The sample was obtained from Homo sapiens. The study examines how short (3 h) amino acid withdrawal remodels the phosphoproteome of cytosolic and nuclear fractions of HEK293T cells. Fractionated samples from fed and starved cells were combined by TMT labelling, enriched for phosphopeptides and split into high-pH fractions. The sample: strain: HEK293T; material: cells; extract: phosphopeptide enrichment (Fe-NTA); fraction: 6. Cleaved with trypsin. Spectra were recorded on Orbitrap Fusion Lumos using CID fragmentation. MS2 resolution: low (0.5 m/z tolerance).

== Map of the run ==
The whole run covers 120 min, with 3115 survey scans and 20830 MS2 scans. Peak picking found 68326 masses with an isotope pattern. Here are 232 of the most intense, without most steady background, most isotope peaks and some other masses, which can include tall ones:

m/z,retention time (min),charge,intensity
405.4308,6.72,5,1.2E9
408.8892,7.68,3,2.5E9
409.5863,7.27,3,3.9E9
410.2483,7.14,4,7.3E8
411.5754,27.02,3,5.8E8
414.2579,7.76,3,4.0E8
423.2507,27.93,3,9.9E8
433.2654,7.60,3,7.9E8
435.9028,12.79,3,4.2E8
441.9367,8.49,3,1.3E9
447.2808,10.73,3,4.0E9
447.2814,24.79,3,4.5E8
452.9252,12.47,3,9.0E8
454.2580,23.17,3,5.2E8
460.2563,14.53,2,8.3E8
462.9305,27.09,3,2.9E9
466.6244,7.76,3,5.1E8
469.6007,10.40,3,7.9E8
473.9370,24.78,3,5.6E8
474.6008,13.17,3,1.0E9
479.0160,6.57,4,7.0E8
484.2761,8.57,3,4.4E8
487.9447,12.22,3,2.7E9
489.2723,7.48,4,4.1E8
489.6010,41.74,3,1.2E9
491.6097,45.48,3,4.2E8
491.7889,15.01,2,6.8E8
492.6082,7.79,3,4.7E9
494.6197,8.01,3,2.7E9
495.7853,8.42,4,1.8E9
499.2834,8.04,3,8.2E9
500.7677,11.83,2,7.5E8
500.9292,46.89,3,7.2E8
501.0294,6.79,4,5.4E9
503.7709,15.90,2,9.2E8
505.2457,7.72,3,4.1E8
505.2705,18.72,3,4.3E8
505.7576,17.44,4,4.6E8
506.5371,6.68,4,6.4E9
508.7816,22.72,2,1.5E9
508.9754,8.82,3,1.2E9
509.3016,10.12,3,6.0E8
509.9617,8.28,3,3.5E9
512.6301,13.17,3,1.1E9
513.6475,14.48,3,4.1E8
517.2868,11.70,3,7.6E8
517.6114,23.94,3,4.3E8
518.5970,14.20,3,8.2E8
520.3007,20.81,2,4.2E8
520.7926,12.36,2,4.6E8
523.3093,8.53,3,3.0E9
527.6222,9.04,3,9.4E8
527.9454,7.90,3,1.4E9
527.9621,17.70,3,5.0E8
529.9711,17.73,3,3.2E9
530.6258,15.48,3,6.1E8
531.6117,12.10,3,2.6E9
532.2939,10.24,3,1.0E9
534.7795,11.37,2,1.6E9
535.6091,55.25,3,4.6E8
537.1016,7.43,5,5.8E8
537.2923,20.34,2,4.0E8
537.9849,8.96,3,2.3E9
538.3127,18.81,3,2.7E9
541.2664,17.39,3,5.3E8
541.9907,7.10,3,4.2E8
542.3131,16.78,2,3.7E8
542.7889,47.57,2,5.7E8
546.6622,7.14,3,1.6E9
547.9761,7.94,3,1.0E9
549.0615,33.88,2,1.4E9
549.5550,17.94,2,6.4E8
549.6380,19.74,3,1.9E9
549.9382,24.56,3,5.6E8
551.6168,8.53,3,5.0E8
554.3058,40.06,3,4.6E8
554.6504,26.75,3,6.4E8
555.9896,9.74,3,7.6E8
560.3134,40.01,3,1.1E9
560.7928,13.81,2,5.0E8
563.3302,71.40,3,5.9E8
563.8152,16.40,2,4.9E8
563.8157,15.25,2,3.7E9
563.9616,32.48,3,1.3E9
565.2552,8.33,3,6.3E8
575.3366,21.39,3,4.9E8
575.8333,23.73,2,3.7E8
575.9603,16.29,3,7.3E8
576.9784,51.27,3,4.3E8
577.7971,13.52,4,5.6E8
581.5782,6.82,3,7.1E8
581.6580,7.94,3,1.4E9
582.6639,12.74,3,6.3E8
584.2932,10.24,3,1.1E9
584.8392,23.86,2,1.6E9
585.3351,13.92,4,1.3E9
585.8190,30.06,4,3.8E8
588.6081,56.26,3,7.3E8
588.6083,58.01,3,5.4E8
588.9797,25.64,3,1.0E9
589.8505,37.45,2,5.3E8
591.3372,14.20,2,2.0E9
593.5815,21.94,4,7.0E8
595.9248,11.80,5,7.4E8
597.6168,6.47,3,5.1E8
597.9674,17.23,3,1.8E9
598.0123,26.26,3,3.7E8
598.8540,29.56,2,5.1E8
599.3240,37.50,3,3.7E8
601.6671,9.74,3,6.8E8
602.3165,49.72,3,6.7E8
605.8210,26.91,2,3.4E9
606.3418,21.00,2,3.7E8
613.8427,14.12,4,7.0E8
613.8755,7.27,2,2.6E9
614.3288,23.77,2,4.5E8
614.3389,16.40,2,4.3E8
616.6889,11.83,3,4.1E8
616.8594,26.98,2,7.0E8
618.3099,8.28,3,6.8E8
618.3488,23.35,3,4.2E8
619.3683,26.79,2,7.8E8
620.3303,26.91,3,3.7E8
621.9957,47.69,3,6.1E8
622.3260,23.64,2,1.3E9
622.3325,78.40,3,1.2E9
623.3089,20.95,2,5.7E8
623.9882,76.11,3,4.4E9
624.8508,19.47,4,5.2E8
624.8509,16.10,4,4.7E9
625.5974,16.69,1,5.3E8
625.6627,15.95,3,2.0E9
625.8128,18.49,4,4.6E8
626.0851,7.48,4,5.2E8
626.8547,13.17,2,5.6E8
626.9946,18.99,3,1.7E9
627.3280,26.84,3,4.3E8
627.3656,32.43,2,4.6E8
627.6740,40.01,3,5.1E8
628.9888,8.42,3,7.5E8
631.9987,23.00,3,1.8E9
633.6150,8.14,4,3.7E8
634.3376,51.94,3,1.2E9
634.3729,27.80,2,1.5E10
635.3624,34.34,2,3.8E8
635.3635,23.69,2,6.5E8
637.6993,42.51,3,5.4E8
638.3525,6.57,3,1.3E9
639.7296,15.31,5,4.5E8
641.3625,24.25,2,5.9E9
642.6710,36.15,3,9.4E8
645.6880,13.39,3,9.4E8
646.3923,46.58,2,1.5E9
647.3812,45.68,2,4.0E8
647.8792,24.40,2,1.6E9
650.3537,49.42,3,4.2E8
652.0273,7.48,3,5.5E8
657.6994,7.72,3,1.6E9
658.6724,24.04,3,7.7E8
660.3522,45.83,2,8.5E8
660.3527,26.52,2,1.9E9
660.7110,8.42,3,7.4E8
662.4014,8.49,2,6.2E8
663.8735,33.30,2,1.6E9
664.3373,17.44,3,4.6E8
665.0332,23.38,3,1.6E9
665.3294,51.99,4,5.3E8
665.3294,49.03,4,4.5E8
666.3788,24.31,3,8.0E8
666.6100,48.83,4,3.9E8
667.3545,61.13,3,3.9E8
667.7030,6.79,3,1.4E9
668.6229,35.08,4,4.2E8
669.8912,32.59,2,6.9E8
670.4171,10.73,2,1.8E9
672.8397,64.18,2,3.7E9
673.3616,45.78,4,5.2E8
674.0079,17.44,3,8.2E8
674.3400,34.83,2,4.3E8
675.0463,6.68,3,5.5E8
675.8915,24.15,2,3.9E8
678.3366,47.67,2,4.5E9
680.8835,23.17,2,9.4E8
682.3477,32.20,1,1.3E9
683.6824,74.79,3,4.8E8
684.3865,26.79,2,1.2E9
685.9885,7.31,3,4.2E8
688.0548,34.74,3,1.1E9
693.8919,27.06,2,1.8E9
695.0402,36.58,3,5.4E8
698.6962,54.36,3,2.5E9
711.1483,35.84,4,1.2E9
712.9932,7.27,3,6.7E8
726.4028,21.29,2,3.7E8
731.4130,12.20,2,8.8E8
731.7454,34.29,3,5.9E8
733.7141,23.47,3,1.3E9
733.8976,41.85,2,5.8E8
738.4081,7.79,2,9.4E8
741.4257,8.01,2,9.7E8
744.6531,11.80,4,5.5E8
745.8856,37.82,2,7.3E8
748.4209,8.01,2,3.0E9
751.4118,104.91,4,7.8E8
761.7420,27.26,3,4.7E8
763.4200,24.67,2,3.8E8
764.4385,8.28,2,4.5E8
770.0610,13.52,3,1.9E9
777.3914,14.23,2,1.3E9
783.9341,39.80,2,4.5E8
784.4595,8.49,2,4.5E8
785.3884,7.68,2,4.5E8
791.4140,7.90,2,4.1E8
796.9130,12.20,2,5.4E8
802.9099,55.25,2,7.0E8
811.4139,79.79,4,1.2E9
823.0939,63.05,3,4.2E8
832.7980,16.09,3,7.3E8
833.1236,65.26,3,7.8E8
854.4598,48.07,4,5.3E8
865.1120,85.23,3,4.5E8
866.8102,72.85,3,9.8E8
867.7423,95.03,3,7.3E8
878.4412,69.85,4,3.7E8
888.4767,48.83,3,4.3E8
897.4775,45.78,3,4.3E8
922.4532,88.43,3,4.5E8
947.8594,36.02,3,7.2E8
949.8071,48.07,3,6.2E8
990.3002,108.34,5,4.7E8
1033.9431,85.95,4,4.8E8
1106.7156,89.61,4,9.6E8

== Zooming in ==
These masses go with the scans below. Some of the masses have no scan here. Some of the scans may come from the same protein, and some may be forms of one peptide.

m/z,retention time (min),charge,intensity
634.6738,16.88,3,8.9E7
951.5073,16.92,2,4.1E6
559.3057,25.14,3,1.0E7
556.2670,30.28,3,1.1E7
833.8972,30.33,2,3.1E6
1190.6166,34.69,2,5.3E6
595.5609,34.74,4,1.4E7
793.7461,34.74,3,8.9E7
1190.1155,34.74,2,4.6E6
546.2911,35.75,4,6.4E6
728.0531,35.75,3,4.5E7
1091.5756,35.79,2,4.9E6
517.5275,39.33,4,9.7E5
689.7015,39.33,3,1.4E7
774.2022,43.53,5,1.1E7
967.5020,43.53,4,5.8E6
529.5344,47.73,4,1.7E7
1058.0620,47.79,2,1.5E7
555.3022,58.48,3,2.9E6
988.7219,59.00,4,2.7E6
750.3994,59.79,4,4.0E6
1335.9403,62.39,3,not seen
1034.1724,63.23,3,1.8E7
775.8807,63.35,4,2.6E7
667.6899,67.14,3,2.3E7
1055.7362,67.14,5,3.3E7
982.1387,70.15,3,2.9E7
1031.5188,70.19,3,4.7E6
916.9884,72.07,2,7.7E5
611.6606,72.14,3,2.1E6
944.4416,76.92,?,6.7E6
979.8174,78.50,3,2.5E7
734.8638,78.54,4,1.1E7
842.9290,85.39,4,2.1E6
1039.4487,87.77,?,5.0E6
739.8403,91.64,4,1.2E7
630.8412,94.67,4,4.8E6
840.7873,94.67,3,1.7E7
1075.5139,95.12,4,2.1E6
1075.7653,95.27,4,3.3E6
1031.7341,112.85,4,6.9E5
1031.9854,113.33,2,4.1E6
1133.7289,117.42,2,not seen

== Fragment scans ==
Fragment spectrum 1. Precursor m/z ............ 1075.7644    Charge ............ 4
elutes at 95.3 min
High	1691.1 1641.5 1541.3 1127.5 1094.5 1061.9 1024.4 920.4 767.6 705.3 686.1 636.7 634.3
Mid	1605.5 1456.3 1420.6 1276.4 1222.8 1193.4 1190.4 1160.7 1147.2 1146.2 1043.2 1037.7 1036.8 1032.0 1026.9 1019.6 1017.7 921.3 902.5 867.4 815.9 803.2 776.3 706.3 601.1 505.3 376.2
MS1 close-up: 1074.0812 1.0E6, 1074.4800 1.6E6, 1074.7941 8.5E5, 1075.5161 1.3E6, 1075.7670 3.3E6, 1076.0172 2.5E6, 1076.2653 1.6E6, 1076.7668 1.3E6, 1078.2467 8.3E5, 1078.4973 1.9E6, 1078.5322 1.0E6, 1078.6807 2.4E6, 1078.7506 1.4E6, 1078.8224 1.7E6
Peak labels:
376.2: y1
505.3: y2
634.3: y3
636.7: b8(2+)
686.1: b9(2+)
705.3: y4
706.3: y4 iso1
767.6: b10(2+)
776.3: y5
803.2: b11(2+)
867.4: b12(2+)
920.4: y7
921.3: y7 iso1
1019.6: y8
1024.4: b15-H3PO4(2+)
1420.6: b21(2+)
1605.5: b25(2+)
1641.5: b27-H3PO4(2+)
Putative IDs:
* (+229.16)-K(+229.16)NVLSSLAVYAEDS(+79.97)EPES(+79.97)DGEAGIEAVGSAAEEK(+229.16) with an M+1 precursor - uncertain
* (+229.16)-K(+229.16)N(+0.98)VLSSLAVYAEDS(+79.97)EPES(+79.97)DGEAGIEAVGSAAEEK(+229.16) - outside chance
The extra dalton could be deamidation or an isotope peak.

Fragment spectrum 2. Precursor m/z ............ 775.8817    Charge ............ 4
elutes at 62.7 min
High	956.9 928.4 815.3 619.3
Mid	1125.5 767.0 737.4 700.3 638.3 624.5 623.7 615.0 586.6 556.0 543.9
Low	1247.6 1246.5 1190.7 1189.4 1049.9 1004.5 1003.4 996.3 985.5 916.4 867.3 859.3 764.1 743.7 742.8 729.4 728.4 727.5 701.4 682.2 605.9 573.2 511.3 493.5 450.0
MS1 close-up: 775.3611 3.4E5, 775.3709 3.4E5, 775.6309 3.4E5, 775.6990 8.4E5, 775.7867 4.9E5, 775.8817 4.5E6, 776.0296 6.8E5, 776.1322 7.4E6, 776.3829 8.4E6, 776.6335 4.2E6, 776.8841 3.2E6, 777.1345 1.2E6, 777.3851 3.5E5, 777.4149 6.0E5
Peak labels:
511.3: y14(3+) or y15-H3PO4(3+)
543.9: y15(3+)
573.2: b3
586.6: y16(3+) or y17-H3PO4(3+)
619.3: y17(3+)
623.7: b10(2+)
638.3: y18(3+)
682.2: y5
700.3: y19(3+)
815.3: y15(2+)
859.3: b6
928.4: y17(2+)
956.9: y18(2+)
985.5: b8-H2O
1003.4: b8
1004.5: b8 iso1
1125.5: y10-H3PO4
1189.4: b9
1246.5: b10
Putative IDs:
* (+229.16)-ETIQGTGSWGPEPPGPGIPPAYSS(+79.97)PRR - favoured
* (+229.16)-ETIQGTGSWGPEPPGPGIPPAYS(+79.97)SPRR - outside chance
* (+229.16)-ETIQGTGSWGPEPPGPGIPPAY(+79.97)SSPRR - outside chance
The peaks do not settle the modification site.

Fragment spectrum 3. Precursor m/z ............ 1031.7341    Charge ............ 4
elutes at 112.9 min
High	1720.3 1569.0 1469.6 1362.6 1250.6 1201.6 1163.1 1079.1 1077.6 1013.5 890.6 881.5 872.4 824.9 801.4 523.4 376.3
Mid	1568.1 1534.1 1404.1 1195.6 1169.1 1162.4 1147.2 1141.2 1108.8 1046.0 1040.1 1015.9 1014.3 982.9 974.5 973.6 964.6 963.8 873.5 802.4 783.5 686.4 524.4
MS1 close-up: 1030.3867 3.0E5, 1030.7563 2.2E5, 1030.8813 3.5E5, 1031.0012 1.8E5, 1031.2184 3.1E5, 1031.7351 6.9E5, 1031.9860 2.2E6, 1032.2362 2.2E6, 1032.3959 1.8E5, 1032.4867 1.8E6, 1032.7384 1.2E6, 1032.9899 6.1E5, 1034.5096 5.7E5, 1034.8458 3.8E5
Peak labels:
376.3: y1
523.4: y2
524.4: y2 iso1
686.4: y3
783.5: b11(2+) or y4-H2O
801.4: y4
802.4: y4 iso1
872.4: y5
873.5: y5 iso1
890.6: b13(2+)
963.8: b14(2+)
1013.5: b15(2+)
1077.6: b16(2+)
1162.4: b18(2+)
1362.6: b22(2+)
1469.6: b24(2+)
1534.1: b25(2+)
1568.1: b26-H2O(2+)
1720.3: b29(2+)
Putative IDs:
* (+229.16)-HDSEQDNS(+79.97)DNNTIFVQGLGENVTIESVADYFK(+229.16) - outside chance
* (+229.16)-HDS(+79.97)EQDNSDNNTIFVQGLGENVTIESVADYFK(+229.16) - outside chance
* (+229.16)-HDSEQDNSDNNT(+79.97)IFVQGLGENVTIESVADYFK(+229.16) - outside chance
The peaks do not settle the modification site.

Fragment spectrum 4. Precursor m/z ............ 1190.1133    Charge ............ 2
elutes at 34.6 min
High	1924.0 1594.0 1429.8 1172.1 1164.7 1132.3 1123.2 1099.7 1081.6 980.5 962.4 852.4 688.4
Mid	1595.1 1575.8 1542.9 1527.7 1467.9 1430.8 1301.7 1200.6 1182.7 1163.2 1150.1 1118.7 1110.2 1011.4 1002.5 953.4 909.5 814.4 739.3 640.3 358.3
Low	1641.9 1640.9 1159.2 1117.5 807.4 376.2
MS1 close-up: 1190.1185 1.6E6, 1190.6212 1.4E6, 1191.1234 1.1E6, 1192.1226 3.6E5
Peak labels:
358.3: b1 or y1-H2O
376.2: y1
640.3: b4
688.4: y4
739.3: b5
814.4: y6-H3PO4
852.4: b6
909.5: b7
962.4: y18-H3PO4(2+) or b8-H2O
980.5: b8
1002.5: y8-H3PO4
1011.4: y18(2+)
1081.6: b9
1164.7: b10-H2O
1182.7: b10
1200.6: y10-H3PO4
1301.7: y11-H3PO4
1429.8: y13-H3PO4
1430.8: y13-H3PO4 iso1
1467.9: b13
1527.7: y13
1542.9: y14-H3PO4
1640.9: y14
1924.0: y18-H3PO4
Putative IDs:
* (+229.16)-QPGQVIGATTPSTGS(+79.97)PTNK(+229.16) - probable

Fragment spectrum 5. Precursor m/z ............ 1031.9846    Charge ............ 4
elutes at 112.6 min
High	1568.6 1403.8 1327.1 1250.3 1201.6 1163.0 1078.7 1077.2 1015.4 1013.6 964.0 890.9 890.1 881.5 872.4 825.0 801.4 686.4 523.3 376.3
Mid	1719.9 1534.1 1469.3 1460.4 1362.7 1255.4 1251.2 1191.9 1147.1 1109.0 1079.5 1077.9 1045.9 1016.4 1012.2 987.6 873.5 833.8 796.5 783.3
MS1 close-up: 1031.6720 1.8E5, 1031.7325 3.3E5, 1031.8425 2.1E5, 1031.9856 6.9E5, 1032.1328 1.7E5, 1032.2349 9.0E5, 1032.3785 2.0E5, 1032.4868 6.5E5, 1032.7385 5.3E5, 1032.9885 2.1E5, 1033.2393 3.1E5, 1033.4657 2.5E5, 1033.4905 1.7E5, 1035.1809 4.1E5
Peak labels:
376.3: y1
523.3: y2
686.4: y3
783.3: b11(2+) or y4-H2O
801.4: y4
833.8: b12(2+)
872.4: y5
873.5: y5 iso1
964.0: b14(2+)
1013.6: b15(2+)
1077.2: b16(2+)
1163.0: b18(2+)
1255.4: b20(2+)
1403.8: b23-H2O(2+)
1460.4: b24-H2O(2+)
1469.3: b24(2+)
1534.1: b25(2+)
1568.6: b12-H3PO4
1719.9: b29(2+)
Putative IDs:
* (+229.16)-HDSEQDNS(+79.97)DNNTIFVQGLGENVTIESVADYFK(+229.16) with an M+1 precursor - uncertain
* (+229.16)-HDS(+79.97)EQDNSDNNTIFVQGLGENVTIESVADYFK(+229.16) with an M+1 precursor - outside chance
* (+229.16)-HDSEQDNSDNNT(+79.97)IFVQGLGENVTIESVADYFK(+229.16) with an M+1 precursor - outside chance
The peaks do not settle the modification site.

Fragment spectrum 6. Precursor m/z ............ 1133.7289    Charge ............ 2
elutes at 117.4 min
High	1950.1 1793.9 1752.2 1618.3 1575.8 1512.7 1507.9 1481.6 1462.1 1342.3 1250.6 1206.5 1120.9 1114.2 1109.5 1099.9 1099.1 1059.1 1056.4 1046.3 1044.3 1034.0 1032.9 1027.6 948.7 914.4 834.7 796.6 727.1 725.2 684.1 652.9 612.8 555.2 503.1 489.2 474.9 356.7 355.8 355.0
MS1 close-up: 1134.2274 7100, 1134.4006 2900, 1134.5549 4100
Peak labels: nothing assigned
Putative IDs: not identified

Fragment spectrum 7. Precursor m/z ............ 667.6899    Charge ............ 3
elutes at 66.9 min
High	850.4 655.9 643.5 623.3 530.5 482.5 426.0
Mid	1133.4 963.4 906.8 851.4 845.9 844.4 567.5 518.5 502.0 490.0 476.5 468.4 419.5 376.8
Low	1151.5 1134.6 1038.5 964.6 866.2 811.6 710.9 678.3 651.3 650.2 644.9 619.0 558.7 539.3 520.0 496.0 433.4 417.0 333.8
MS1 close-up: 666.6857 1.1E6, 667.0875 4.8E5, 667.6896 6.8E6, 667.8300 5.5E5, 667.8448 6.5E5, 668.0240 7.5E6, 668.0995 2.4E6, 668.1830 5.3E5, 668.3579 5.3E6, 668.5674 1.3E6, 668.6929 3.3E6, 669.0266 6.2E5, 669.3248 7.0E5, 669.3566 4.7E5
Peak labels:
333.8: y6(2+)
426.0: y8(2+)
476.5: y9(2+)
482.5: y4 or b7(2+)
520.0: y10(2+)
567.5: b9-H2O(2+) or y11-H2O(2+)
850.4: y8 or b6
963.4: b7
964.6: b7 iso1
1038.5: y10
Putative IDs:
* (+229.16)-IVSGS(+79.97)PISTPSPSPLPR - favoured
* (+229.16)-IVS(+79.97)GSPISTPSPSPLPR - outside chance
The peaks do not settle the modification site.

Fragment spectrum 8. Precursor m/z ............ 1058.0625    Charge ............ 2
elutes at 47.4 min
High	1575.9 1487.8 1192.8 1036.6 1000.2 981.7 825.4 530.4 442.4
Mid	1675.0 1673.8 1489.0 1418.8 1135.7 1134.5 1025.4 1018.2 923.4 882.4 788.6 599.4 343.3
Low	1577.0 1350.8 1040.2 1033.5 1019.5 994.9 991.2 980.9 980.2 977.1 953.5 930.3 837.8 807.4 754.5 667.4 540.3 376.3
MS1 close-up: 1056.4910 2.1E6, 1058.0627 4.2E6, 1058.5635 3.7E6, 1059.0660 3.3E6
Peak labels:
343.3: b1
376.3: y1
442.4: b2
530.4: y3
599.4: y4-H3PO4
667.4: b4
754.5: b5
788.6: y13-H3PO4(2+)
825.4: y6-H3PO4
837.8: y13(2+) or y14-H3PO4(2+)
882.4: b6
923.4: y6
953.5: a7
981.7: b7
1019.5: y7-H2O
1036.6: y8-H3PO4
1134.5: y8
1192.8: b9
1350.8: y11-H3PO4
1418.8: b11
1487.8: b12-H3PO4
1489.0: b12-H3PO4 iso1
1575.9: y13-H3PO4
1673.8: y13
Putative IDs:
* (+229.16)-IVPQSQVPNPES(+79.97)PGK(+229.16) - secure

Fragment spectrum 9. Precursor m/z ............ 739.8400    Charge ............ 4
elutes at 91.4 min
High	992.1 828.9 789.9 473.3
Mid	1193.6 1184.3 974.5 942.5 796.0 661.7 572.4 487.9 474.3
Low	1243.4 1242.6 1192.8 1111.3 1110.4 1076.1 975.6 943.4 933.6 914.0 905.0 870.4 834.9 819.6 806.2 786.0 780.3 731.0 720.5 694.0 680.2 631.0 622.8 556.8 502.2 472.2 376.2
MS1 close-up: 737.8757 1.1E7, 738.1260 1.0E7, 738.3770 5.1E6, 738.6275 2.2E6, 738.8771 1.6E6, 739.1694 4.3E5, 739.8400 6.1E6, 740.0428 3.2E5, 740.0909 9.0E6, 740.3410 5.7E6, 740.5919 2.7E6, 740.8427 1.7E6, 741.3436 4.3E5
Peak labels: nothing assigned
Putative IDs: no reliable match

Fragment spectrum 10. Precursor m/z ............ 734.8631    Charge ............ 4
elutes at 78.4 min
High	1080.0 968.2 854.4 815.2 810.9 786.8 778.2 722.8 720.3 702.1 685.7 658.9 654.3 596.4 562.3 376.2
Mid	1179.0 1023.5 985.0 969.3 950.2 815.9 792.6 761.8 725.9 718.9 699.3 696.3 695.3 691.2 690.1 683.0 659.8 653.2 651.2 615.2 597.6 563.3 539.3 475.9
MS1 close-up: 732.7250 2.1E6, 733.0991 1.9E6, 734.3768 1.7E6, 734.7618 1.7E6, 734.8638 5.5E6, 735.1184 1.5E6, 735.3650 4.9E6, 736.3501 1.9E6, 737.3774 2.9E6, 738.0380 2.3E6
Peak labels:
376.2: y1
562.3: y2
563.3: y2 iso1
615.2: b4-H3PO4
654.3: b10(2+)
658.9: y9(2+)
683.0: b11(2+)
691.2: y3
722.8: y10(2+)
761.8: b13-H3PO4(2+)
778.2: y4
786.8: y11(2+)
810.9: b13(2+)
815.2: y12(2+)
950.2: b7-H2O
968.2: b7
969.3: b7 iso1
985.0: y15(2+)
1023.5: b17(2+)
1080.0: b18(2+)
1179.0: b20-H2O(2+)
Putative IDs:
* (+229.16)-QS(+79.97)STPSAPELGQQPDVNISEWK(+229.16) - outside chance
* (+229.16)-QSST(+79.97)PSAPELGQQPDVNISEWK(+229.16) - outside chance
* (+229.16)-QSS(+79.97)TPSAPELGQQPDVNISEWK(+229.16) - outside chance
The peaks do not settle the modification site.

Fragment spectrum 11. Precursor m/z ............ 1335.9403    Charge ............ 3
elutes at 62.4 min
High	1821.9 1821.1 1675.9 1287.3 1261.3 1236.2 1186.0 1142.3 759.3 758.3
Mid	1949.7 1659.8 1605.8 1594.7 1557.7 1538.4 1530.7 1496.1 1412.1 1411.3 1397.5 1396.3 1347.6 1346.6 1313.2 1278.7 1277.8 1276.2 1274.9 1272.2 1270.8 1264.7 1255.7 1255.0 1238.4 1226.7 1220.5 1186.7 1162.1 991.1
Peak labels: nothing assigned
Putative IDs: no confident match

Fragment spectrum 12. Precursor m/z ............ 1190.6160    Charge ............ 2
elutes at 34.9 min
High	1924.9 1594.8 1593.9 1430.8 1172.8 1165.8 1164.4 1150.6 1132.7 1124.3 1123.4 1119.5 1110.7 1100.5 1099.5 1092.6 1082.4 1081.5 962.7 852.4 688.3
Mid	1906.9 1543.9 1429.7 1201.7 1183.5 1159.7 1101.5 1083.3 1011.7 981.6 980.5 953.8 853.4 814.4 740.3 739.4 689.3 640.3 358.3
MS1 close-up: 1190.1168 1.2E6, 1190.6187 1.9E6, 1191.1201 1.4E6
Peak labels:
358.3: b1 or y1-H2O
640.3: b4
688.3: y4
689.3: y4 iso1
739.4: b5
814.4: y6-H3PO4
852.4: b6
853.4: b6 iso1
962.7: y18-H3PO4(2+) or y17(2+)
980.5: b8
1011.7: y18(2+)
1081.5: b9
1082.4: y8-H2O
1083.3: y8-H2O iso1
1099.5: y9-H3PO4
1429.7: y13-H3PO4
1593.9: b15-H3PO4
1906.9: y17-H2O
1924.9: y17
Putative IDs:
* (+229.16)-QPGQVIGATTPSTGS(+79.97)PTNK(+229.16) with an M+1 precursor - favoured
* (+229.16)-QPGQVIGATTPST(+79.97)GSPTNK(+229.16) with an M+1 precursor - outside chance
* (+229.16)-QPGQVIGATTPSTGS(+79.97)PTN(+0.98)K(+229.16) - outside chance
* (+229.16)-QPGQVIGATTPS(+79.97)TGSPTNK(+229.16) with an M+1 precursor - outside chance

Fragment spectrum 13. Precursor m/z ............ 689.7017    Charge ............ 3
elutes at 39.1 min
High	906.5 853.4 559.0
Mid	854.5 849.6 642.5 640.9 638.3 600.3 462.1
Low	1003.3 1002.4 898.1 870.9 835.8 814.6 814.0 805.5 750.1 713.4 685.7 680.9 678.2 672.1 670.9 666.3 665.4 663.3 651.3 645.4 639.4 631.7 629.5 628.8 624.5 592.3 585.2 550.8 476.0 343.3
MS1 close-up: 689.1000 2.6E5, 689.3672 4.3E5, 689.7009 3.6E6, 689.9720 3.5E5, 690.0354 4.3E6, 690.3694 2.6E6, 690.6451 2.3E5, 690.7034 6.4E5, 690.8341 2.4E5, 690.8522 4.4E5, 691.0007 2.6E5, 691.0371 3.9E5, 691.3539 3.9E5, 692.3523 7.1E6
Peak labels:
462.1: y9(2+)
559.0: y11(2+)
600.3: b3
638.3: y6
639.4: y6 iso1
642.5: y12(2+)
666.3: b11-H3PO4(2+)
685.7: y14-H3PO4(2+)
713.4: b4
750.1: y15-H3PO4(2+)
849.6: b15-H3PO4(2+)
853.4: b6-H3PO4
854.5: b6-H3PO4 iso1
898.1: b16-H3PO4(2+)
Putative IDs:
* (+229.16)-LQELAS(+79.97)PPAGRPTPAPR - secure

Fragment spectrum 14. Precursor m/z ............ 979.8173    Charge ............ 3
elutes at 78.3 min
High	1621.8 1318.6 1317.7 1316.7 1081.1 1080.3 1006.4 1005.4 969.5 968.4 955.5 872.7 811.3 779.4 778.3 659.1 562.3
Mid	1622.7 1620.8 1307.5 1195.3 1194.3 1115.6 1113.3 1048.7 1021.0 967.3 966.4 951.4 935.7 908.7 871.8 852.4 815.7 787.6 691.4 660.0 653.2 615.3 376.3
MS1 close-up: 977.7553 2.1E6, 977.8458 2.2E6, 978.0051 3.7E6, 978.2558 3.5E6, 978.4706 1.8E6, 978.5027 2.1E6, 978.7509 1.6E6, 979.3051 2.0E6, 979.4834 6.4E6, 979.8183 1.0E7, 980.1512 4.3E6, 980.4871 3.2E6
Peak labels:
376.3: y1
562.3: y2
615.3: b4-H3PO4
659.1: y9(2+)
691.4: y3
778.3: y4
779.4: y4 iso1
811.3: b13(2+)
815.7: y12(2+)
871.8: y13(2+)
951.4: b7-NH3
966.4: b16(2+)
967.3: b8-H3PO4
968.4: b7
969.5: b7 iso1
1005.4: y6
1080.3: b18(2+)
1307.5: b10
1316.7: y9
1620.8: b13
Putative IDs:
* (+229.16)-QSST(+79.97)PSAPELGQQPDVNISEWK(+229.16) with an M+1 precursor - uncertain
* (+229.16)-QSS(+79.97)TPSAPELGQQPDVNISEWK(+229.16) with an M+1 precursor - outside chance
* (+229.16)-QS(+79.97)STPSAPELGQQPDVNISEWK(+229.16) with an M+1 precursor - outside chance
* (+229.16)-QSSTPS(+79.97)APELGQQPDVNISEWK(+229.16) with an M+1 precursor - outside chance
The peaks do not settle the modification site.

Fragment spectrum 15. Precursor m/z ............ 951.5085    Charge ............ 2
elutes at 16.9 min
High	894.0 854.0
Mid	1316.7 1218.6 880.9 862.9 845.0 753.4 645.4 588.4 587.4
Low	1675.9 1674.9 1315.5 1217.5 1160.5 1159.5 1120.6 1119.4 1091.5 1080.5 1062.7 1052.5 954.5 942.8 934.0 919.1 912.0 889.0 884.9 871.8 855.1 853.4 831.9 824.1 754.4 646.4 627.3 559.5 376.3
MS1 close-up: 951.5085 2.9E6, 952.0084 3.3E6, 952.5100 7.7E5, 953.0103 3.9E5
Peak labels:
376.3: y1
559.5: a1
587.4: b1
588.4: b1 iso1
627.3: y4-H2O
645.4: y4
646.4: y4 iso1
753.4: b3-H3PO4
954.5: y7
1062.7: a6
1120.6: y9-H3PO4
1159.5: b7-H3PO4
1217.5: y10-H3PO4
1218.6: y9
1315.5: y10
Putative IDs:
* (+229.16)-K(+229.16)PS(+79.97)PAAS(+79.97)PATK(+229.16) - secure

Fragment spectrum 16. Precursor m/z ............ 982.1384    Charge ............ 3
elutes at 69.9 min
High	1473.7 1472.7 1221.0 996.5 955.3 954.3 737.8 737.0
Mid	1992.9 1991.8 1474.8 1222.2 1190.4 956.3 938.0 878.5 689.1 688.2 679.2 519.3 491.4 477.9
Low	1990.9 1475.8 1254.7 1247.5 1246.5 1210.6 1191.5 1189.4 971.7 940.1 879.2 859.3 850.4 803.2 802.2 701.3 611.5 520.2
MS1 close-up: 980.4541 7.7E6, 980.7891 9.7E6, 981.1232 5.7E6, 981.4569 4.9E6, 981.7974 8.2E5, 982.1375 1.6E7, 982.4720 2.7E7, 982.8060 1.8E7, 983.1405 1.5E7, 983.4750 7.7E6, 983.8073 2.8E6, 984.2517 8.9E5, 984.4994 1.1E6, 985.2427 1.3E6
Peak labels:
477.9: y8(2+)
611.5: y11(2+)
679.2: y13-H2O(2+)
688.2: y13(2+)
701.3: b4
737.0: y14(2+)
859.3: b6
878.5: y17(2+)
954.3: y8
971.7: y18(2+)
1189.4: b9
1210.6: b22(2+)
1246.5: b10
1247.5: b10 iso1
1472.7: b12 or y14
1990.9: b18
Putative IDs:
* (+229.16)-ETIQGTGSWGPEPPGPGIPPAYSS(+79.97)PR - uncertain
* (+229.16)-ETIQGTGSWGPEPPGPGIPPAY(+79.97)SSPR - outside chance
* (+229.16)-ETIQGTGSWGPEPPGPGIPPAYS(+79.97)SPR - outside chance
The peaks do not settle the modification site.

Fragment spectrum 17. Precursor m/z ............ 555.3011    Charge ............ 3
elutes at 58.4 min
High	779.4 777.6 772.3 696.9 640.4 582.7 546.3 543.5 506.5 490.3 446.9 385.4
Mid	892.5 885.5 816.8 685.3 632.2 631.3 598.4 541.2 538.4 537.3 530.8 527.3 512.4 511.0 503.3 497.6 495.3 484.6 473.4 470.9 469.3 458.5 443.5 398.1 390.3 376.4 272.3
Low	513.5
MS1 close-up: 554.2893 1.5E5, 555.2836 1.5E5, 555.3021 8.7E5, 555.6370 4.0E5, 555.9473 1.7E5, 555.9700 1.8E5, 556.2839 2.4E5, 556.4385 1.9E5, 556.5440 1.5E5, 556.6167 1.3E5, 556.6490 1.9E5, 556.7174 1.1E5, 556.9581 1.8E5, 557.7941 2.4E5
Peak labels:
272.3: y2
385.4: y3
398.1: b6-H3PO4(2+)
443.5: y8(2+)
446.9: b6(2+)
484.6: y4
490.3: b7(2+)
527.3: y10(2+)
598.4: y5
640.4: b10(2+)
685.3: y6
696.9: b11(2+)
772.3: y7
779.4: b5
885.5: y8
892.5: b6
Putative IDs:
* (+229.16)-TVT(+79.97)PALSSNVLPR - probable
* (+229.16)-T(+79.97)VTPALSSNVLPR - outside chance
The peaks do not settle the modification site.

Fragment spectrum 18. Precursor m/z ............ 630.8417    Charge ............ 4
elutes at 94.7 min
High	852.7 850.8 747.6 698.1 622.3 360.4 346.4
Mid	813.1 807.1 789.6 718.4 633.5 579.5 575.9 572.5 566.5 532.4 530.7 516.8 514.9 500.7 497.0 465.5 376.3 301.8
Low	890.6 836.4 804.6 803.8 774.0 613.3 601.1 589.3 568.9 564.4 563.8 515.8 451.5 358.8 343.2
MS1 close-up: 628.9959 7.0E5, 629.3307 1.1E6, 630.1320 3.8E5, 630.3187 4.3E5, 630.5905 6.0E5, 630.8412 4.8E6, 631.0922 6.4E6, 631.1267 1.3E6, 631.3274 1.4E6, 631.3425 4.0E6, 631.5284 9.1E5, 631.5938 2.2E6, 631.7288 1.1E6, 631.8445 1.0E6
Peak labels:
343.2: b1
358.8: y4(2+)
376.3: y1
497.0: y6(2+)
532.4: y2
568.9: y13(3+)
575.9: y8(2+)
579.5: b9-H3PO4(2+)
601.1: y14(3+)
622.3: b4-H3PO4
633.5: y9(2+)
698.1: y10(2+)
747.6: y11(2+)
789.6: b13-H3PO4(2+)
803.8: y12(2+)
852.7: y13(2+)
Putative IDs:
* (+229.16)-LPLS(+79.97)PPLVEDSAFEPSRK(+229.16) - secure

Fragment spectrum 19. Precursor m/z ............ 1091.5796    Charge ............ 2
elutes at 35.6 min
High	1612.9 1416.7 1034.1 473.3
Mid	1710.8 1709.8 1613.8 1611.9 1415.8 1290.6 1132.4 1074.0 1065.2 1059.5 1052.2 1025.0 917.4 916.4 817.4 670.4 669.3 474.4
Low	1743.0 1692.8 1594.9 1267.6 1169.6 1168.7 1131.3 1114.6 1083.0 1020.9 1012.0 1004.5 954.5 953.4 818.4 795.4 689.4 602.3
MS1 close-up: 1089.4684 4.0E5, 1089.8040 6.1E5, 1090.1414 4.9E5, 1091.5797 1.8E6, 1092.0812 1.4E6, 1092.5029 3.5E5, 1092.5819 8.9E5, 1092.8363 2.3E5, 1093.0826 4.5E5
Peak labels:
473.3: y2
474.4: y2 iso1
602.3: b4
669.3: y4
670.4: y4 iso1
689.4: b5
795.4: y6-H3PO4
817.4: b6
916.4: b7
953.4: y8-H3PO4
1114.6: b9-NH3
1131.3: b9
1168.7: y10-H3PO4
1267.6: y11-H3PO4
1415.8: b13-H3PO4
1611.9: b15-H3PO4
1692.8: b15-NH3
1709.8: b15
Putative IDs:
* (+229.16)-ISTASQVSQGTGS(+79.97)PVPK(+229.16) - probable

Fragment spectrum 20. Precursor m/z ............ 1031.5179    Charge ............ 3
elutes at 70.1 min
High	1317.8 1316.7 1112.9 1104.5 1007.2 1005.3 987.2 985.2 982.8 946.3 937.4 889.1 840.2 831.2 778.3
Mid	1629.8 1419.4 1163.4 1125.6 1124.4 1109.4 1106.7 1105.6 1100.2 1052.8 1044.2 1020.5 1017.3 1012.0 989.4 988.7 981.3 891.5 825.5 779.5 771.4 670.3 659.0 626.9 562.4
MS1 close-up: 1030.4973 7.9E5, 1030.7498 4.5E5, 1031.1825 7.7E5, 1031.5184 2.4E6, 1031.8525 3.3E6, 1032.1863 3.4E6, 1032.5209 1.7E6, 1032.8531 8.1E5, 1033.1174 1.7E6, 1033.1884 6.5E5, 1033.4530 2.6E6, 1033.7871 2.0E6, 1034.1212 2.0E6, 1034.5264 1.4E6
Peak labels:
562.4: b9-H3PO4(2+) or y2
626.9: b10-H3PO4(2+)
659.0: y9(2+)
670.3: b4-H2O
771.4: b5-H3PO4
778.3: y4
779.5: y4 iso1
840.2: b14-H3PO4(2+)
889.1: b14(2+)
891.5: y5
937.4: b15(2+)
946.3: b16-H3PO4(2+)
985.2: y15(2+)
1005.3: y6
1012.0: y16-NH3(2+) or y16-H2O(2+)
1020.5: y16(2+)
1052.8: b18-H3PO4(2+)
1104.5: y7
1105.6: y7 iso1
1109.4: b19-H3PO4(2+)
1112.9: y18(2+)
1124.4: b8
1125.6: b8 iso1
1316.7: y9
1629.8: y12
Putative IDs:
* (+229.16)-RQSST(+79.97)PSAPELGQQPDVNISEWK(+229.16) - uncertain
* (+229.16)-RQS(+79.97)STPSAPELGQQPDVNISEWK(+229.16) - outside chance
* (+229.16)-RQSS(+79.97)TPSAPELGQQPDVNISEWK(+229.16) - outside chance
* (+229.16)-RQSSTPS(+79.97)APELGQQPDVNISEWK(+229.16) - outside chance
The peaks do not settle the modification site.

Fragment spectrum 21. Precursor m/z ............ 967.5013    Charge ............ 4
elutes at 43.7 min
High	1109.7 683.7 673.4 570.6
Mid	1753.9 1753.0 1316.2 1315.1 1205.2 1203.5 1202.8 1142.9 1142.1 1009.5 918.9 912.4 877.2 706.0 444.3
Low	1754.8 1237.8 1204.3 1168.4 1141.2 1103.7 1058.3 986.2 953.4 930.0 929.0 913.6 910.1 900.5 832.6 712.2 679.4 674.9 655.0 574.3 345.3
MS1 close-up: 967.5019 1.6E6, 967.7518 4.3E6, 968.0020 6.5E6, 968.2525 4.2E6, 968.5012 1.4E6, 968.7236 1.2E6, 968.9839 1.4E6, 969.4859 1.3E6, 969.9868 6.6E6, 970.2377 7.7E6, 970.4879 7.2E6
Peak labels:
345.3: b1
444.3: b2
570.6: y8(2+)
574.3: y3
673.4: y15-H3PO4(3+)
683.7: y10(2+) or b14(2+)
712.2: b6
877.2: b18(2+) or y21(3+)
900.5: y23-H3PO4(3+)
912.4: y6
913.6: y6 iso1
953.4: b27-H3PO4(3+)
1009.5: y15-H3PO4(2+)
1109.7: y30(3+)
1142.1: y31(3+) or y17-H2O(2+)
1168.4: b22(2+)
1202.8: b23-H3PO4(2+)
1315.1: y21(2+)
1753.0: b18 or y32-H2O(2+)
Putative IDs:
* (+229.16)-DVPGGGPSSSAPAGAEADGPK(+229.16)AS(+79.97)PEARPQIPTK(+229.16) - probable

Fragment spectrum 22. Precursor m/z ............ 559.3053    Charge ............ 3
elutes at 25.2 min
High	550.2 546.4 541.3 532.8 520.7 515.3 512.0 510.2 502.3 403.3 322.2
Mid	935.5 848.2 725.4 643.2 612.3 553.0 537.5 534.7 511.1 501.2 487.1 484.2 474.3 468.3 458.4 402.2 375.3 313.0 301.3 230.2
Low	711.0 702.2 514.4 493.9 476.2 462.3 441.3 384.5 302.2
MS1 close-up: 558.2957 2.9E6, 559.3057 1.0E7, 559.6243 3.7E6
Peak labels:
322.2: b4-H3PO4(2+)
468.3: y4 or y9(2+)
476.2: b6(2+)
484.2: b7-H3PO4(2+)
532.8: b7(2+)
546.4: a3
612.3: y6
643.2: b4-H3PO4
725.4: y7
935.5: y9
Putative IDs:
* (+229.16)-RSTS(+79.97)PIIGSPPVR - probable

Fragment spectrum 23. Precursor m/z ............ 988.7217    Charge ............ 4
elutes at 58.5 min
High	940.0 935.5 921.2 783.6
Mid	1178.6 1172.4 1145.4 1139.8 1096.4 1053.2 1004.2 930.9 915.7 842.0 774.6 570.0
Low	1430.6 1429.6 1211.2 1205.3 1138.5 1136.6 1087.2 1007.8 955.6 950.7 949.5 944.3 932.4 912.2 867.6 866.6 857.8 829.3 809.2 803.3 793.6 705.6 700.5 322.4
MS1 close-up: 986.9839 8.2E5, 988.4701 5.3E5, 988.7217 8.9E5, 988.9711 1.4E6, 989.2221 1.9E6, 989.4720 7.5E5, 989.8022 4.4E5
Peak labels:
322.4: y2
570.0: b8(2+)
700.5: b2
705.6: b11(2+)
783.6: b13-H2O(2+)
793.6: y14(2+)
809.2: b21-H3PO4(3+)
842.0: b21(3+)
915.7: b15-H2O(2+)
921.2: y17(2+)
955.6: y18-H3PO4(2+)
1004.2: y19-H3PO4(2+) or y18(2+)
1007.8: b17-H3PO4(2+)
1053.2: y19(2+)
1096.4: b18-H2O(2+) or b30-H3PO4(3+)
1138.5: b8
1139.8: b19-H2O(2+)
1178.6: y10
1211.2: b32(3+)
1429.6: y13
1430.6: y13 iso1
Putative IDs:
* (+229.16)-LK(+229.16)PGGVGAPSSSSPS(+79.97)PS(+79.97)PSARPGPPPSEEAMDFR - outside chance
* (+229.16)-LK(+229.16)PGGVGAPSSSS(+79.97)PSPS(+79.97)PSARPGPPPSEEAMDFR - outside chance
* (+229.16)-LK(+229.16)PGGVGAPSSS(+79.97)SPSPS(+79.97)PSARPGPPPSEEAMDFR - outside chance
* (+229.16)-LK(+229.16)PGGVGAPS(+79.97)SSSPSPS(+79.97)PSARPGPPPSEEAMDFR - outside chance
The peaks do not settle the modification site.

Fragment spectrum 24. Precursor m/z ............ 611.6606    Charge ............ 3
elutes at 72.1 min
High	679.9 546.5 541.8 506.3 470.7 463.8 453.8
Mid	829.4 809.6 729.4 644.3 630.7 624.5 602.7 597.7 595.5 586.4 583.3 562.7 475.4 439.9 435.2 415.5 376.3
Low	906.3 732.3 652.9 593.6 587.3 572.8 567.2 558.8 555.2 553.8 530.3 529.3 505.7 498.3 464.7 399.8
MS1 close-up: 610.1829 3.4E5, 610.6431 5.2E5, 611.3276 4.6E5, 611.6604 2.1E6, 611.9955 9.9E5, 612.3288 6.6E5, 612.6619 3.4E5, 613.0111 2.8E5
Peak labels:
376.3: y1
415.5: y5(2+)
453.8: b8-H3PO4(2+)
463.8: y6(2+)
475.4: y2
498.3: y7-H3PO4(2+)
529.3: b3
546.5: y3
586.4: b4
587.3: b4 iso1
595.5: b10-H3PO4(2+)
624.5: y9(2+)
652.9: y10(2+)
679.9: b11(2+)
729.4: b12(2+)
809.6: b7-H3PO4
829.4: y5
Putative IDs:
* (+229.16)-ADLGPGS(+79.97)PPWAVK(+229.16) - secure

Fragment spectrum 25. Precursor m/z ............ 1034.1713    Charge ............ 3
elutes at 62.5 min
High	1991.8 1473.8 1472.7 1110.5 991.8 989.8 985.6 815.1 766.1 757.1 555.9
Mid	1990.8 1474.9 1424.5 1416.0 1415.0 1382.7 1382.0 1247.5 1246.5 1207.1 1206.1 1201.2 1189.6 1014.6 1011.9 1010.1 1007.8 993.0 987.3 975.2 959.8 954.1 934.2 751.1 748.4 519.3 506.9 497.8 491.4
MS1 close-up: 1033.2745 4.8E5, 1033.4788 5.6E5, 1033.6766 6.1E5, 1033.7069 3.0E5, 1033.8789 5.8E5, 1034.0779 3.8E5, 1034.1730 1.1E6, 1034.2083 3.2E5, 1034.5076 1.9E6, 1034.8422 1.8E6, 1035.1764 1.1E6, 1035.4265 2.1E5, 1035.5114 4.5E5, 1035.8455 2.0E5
Peak labels:
506.9: y9-H3PO4(2+)
555.9: y9(2+)
748.4: y21(3+)
766.1: y15-H3PO4(2+) or y14(2+)
815.1: y15(2+)
985.6: b8-H2O
987.3: b18-H2O(2+)
1110.5: y9
1189.6: b9
1246.5: b10
1415.0: b26-H3PO4(2+)
1472.7: b12
1473.8: b12 iso1
1990.8: b18
1991.8: b18 iso1
Putative IDs:
* (+229.16)-ETIQGTGSWGPEPPGPGIPPAYSS(+79.97)PRR - uncertain
* (+229.16)-ETIQGTGSWGPEPPGPGIPPAYS(+79.97)SPRR - outside chance
* (+229.16)-ETIQGTGSWGPEPPGPGIPPAY(+79.97)SSPRR - outside chance
The peaks do not settle the modification site.

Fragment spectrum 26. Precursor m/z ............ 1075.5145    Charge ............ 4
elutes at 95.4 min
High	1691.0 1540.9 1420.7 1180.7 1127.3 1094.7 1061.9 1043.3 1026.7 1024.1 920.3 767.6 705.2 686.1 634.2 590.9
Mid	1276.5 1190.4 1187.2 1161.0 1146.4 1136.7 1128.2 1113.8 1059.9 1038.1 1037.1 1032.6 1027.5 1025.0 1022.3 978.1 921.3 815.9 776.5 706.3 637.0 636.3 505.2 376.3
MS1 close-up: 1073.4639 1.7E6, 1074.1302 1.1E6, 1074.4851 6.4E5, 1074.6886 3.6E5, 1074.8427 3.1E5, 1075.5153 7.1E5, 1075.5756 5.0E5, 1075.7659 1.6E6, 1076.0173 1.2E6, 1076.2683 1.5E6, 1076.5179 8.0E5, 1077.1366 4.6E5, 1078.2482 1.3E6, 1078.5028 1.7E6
Peak labels:
376.3: y1
505.2: y2
634.2: y3
636.3: b8(2+)
686.1: b9(2+)
705.2: y4
706.3: y4 iso1
767.6: b10(2+)
776.5: y5
920.3: y7
921.3: y7 iso1
1024.1: b15-H3PO4(2+)
1540.9: b24(2+)
Putative IDs:
* (+229.16)-K(+229.16)NVLSSLAVYAEDS(+79.97)EPES(+79.97)DGEAGIEAVGSAAEEK(+229.16) - favoured
* (+229.16)-K(+229.16)NVLSSLAVYAEDS(+79.97)EPESDGEAGIEAVGS(+79.97)AAEEK(+229.16) - outside chance
The peaks do not settle the modification site.

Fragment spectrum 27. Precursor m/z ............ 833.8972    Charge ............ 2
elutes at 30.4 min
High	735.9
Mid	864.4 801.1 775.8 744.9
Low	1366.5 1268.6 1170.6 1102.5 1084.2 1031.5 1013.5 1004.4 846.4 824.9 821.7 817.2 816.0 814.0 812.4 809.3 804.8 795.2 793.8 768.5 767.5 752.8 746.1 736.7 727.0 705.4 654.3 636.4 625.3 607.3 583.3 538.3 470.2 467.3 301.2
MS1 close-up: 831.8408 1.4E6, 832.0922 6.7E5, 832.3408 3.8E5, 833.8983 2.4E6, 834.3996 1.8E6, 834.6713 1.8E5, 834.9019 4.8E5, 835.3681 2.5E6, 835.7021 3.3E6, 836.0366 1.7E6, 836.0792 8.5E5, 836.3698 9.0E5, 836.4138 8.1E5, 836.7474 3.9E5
Peak labels:
301.2: b1
467.3: b3-H3PO4
470.2: y4
538.3: b4-H3PO4
583.3: y5
705.4: b5-H3PO4
824.9: precursor-H2O(2+)
846.4: y8-H2O
864.4: y8
1004.4: y10-H3PO4
1031.5: y9
1102.5: y10
1268.6: y12-H3PO4
1366.5: y12
Putative IDs:
* (+229.16)-APS(+79.97)AS(+79.97)PLALHASR - secure

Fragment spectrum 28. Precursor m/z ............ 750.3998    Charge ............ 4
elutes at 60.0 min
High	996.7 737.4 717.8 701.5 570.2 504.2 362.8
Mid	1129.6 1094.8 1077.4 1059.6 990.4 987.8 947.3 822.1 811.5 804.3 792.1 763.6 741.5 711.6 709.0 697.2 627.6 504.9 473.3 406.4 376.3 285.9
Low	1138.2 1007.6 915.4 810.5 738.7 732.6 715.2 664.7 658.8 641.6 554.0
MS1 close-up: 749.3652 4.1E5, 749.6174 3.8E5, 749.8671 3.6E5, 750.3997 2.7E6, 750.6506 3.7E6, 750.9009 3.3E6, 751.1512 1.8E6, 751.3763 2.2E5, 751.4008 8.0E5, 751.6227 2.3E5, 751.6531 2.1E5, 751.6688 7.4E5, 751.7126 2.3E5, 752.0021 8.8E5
Peak labels:
285.9: y3(2+)
362.8: y5(2+)
376.3: y1
406.4: y6(2+)
473.3: y2
504.2: y8(2+)
554.0: y9(2+)
570.2: y3
709.0: b11(2+)
715.2: y12(2+)
737.4: b12(2+)
763.6: y13(2+)
792.1: y14(2+)
811.5: y6
947.3: b16(2+) or b17-H3PO4(2+)
990.4: b7
996.7: b17(2+)
1007.6: y8
1059.6: b8-H2O
1077.4: b8
1094.8: b19(2+)
1129.6: b20-H2O(2+) or b20-NH3(2+)
Putative IDs:
* (+229.16)-NLS(+79.97)PTPASPNQGPPPQVPVSPGPPK(+229.16) - favoured
* (+229.16)-NLSPT(+79.97)PASPNQGPPPQVPVSPGPPK(+229.16) - outside chance
The peaks do not settle the modification site.

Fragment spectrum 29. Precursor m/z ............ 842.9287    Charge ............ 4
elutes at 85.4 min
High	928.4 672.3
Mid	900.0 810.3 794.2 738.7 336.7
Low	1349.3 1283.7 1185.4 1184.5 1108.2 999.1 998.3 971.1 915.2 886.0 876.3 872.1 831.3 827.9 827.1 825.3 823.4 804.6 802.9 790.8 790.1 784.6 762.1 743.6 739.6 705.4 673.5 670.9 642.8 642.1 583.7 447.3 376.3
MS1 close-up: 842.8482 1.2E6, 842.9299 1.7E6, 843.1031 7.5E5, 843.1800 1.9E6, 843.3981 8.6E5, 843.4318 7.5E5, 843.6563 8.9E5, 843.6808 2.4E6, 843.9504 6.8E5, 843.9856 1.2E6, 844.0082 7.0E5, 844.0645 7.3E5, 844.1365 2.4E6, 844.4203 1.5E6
Peak labels:
336.7: y4(2+)
376.3: y1
447.3: y2
672.3: y4
673.5: y4 iso1
705.4: y11-H3PO4(2+)
762.1: b14-H2O(2+)
827.9: y12(2+)
998.3: b8
1283.7: b11
1349.3: b24(2+)
Putative IDs:
* (+229.16)-LSAQGQAISVVGSLSSM(+15.99)S(+79.97)PLEEEAPQAK(+229.16) - uncertain
* (+229.16)-LSAQGQAISVVGS(+79.97)LSSM(+15.99)SPLEEEAPQAK(+229.16) - outside chance
* (+229.16)-LSAQGQAIS(+79.97)VVGSLSSM(+15.99)SPLEEEAPQAK(+229.16) - outside chance
The peaks do not settle the modification site.

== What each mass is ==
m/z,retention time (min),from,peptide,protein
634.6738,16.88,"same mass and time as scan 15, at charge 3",(+229.16)-K(+229.16)PS(+79.97)PAAS(+79.97)PATK(+229.16),MICALL1
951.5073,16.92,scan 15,(+229.16)-K(+229.16)PS(+79.97)PAAS(+79.97)PATK(+229.16),MICALL1
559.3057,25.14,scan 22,(+229.16)-RSTS(+79.97)PIIGSPPVR,PATL1
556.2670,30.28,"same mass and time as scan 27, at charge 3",(+229.16)-APS(+79.97)AS(+79.97)PLALHASR,MICALL1
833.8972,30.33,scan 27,(+229.16)-APS(+79.97)AS(+79.97)PLALHASR,MICALL1
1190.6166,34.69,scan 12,(+229.16)-QPGQVIGATTPSTGS(+79.97)PTNK(+229.16) with an M+1 precursor (modification uncertain),YEATS2
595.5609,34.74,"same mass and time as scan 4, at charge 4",(+229.16)-QPGQVIGATTPSTGS(+79.97)PTNK(+229.16),YEATS2
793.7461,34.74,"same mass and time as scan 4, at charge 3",(+229.16)-QPGQVIGATTPSTGS(+79.97)PTNK(+229.16),YEATS2
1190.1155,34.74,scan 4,(+229.16)-QPGQVIGATTPSTGS(+79.97)PTNK(+229.16),YEATS2
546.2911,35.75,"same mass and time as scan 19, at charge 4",(+229.16)-ISTASQVSQGTGS(+79.97)PVPK(+229.16),YEATS2
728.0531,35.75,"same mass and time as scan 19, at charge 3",(+229.16)-ISTASQVSQGTGS(+79.97)PVPK(+229.16),YEATS2
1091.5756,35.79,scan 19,(+229.16)-ISTASQVSQGTGS(+79.97)PVPK(+229.16),YEATS2
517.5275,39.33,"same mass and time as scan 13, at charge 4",(+229.16)-LQELAS(+79.97)PPAGRPTPAPR,MICALL1
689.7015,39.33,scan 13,(+229.16)-LQELAS(+79.97)PPAGRPTPAPR,MICALL1
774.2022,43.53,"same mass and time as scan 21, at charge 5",(+229.16)-DVPGGGPSSSAPAGAEADGPK(+229.16)AS(+79.97)PEARPQIPTK(+229.16),MICALL1
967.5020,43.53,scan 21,(+229.16)-DVPGGGPSSSAPAGAEADGPK(+229.16)AS(+79.97)PEARPQIPTK(+229.16),MICALL1
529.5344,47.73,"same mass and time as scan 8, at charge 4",(+229.16)-IVPQSQVPNPES(+79.97)PGK(+229.16),YEATS2
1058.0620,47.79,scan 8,(+229.16)-IVPQSQVPNPES(+79.97)PGK(+229.16),YEATS2
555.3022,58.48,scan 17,(+229.16)-TVT(+79.97)PALSSNVLPR (site uncertain),LNPK
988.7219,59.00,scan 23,(+229.16)-LK(+229.16)PGGVGAPSSSSPS(+79.97)PS(+79.97)PSARPGPPPSEEAMDFR (only a guess),"SYMPK, if the peptide is right"
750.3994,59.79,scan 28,(+229.16)-NLS(+79.97)PTPASPNQGPPPQVPVSPGPPK(+229.16) (site uncertain),LNPK
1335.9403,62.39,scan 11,unlabelled,-
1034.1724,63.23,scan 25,(+229.16)-ETIQGTGSWGPEPPGPGIPPAYSS(+79.97)PRR (site uncertain),SENP3
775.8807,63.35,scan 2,(+229.16)-ETIQGTGSWGPEPPGPGIPPAYSS(+79.97)PRR (site uncertain),SENP3
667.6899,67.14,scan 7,(+229.16)-IVSGS(+79.97)PISTPSPSPLPR (site uncertain),YEATS2
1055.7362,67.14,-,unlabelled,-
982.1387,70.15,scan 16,(+229.16)-ETIQGTGSWGPEPPGPGIPPAYSS(+79.97)PR (site uncertain),SENP3
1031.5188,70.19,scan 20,(+229.16)-RQSST(+79.97)PSAPELGQQPDVNISEWK(+229.16) (site uncertain),PHKB
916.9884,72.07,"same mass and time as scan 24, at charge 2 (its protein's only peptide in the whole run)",(+229.16)-ADLGPGS(+79.97)PPWAVK(+229.16),KRBA1 (rests on one peptide)
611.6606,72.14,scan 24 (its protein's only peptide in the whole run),(+229.16)-ADLGPGS(+79.97)PPWAVK(+229.16),KRBA1 (rests on one peptide)
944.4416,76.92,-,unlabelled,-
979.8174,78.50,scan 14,(+229.16)-QSST(+79.97)PSAPELGQQPDVNISEWK(+229.16) with an M+1 precursor (site uncertain),PHKB
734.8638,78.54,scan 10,(+229.16)-QS(+79.97)STPSAPELGQQPDVNISEWK(+229.16) (site uncertain),PHKB
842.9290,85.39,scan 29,(+229.16)-LSAQGQAISVVGSLSSM(+15.99)S(+79.97)PLEEEAPQAK(+229.16) (site uncertain),SYMPK
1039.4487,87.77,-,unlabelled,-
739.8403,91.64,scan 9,unlabelled,-
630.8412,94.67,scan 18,(+229.16)-LPLS(+79.97)PPLVEDSAFEPSRK(+229.16),MOCS2
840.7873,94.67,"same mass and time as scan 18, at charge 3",(+229.16)-LPLS(+79.97)PPLVEDSAFEPSRK(+229.16),MOCS2
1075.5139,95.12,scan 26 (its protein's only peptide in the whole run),(+229.16)-K(+229.16)NVLSSLAVYAEDS(+79.97)EPES(+79.97)DGEAGIEAVGSAAEEK(+229.16) (uncertain),"SAP30BP, if the peptide is right (rests on one peptide)"
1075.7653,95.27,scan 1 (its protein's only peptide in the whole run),(+229.16)-K(+229.16)NVLSSLAVYAEDS(+79.97)EPES(+79.97)DGEAGIEAVGSAAEEK(+229.16) with an M+1 precursor (uncertain),"SAP30BP, if the peptide is right (rests on one peptide)"
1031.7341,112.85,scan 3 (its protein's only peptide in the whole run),(+229.16)-HDSEQDNS(+79.97)DNNTIFVQGLGENVTIESVADYFK(+229.16) (site uncertain),FUS (rests on one peptide)
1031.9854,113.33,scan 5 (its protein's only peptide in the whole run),(+229.16)-HDSEQDNS(+79.97)DNNTIFVQGLGENVTIESVADYFK(+229.16) with an M+1 precursor (site uncertain),FUS (rests on one peptide)
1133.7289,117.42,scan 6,unlabelled,-

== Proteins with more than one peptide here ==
- Scans 2, 16 and 25: 2 peptides of Sentrin-specific protease 3 (SENP3, Q9H4L4). These scans cover residues 3-29 of its 574 residues.
- Scans 4, 7, 8, 12 and 19: 4 peptides of YEATS domain-containing protein 2 (YEATS2, Q9ULM3). These scans cover residues 436-450, 461-477 and 505-540 of its 1422 residues.
- Scans 10, 14 and 20: 2 peptides of Phosphorylase b kinase regulatory subunit beta (PHKB, Q93100). These scans cover residues 698-720 of its 1093 residues.
- Scans 13, 15, 21 and 27: 4 peptides of MICAL-like protein 1 (MICALL1, Q8N3F8). These scans cover residues 251-283, 290-306, 482-494 and 638-648 of its 863 residues.
- Scans 17 and 28: 2 peptides of Endoplasmic reticulum junction formation protein lunapark (LNPK, Q9C0E8). These scans cover residues 175-199 and 211-223 of its 428 residues.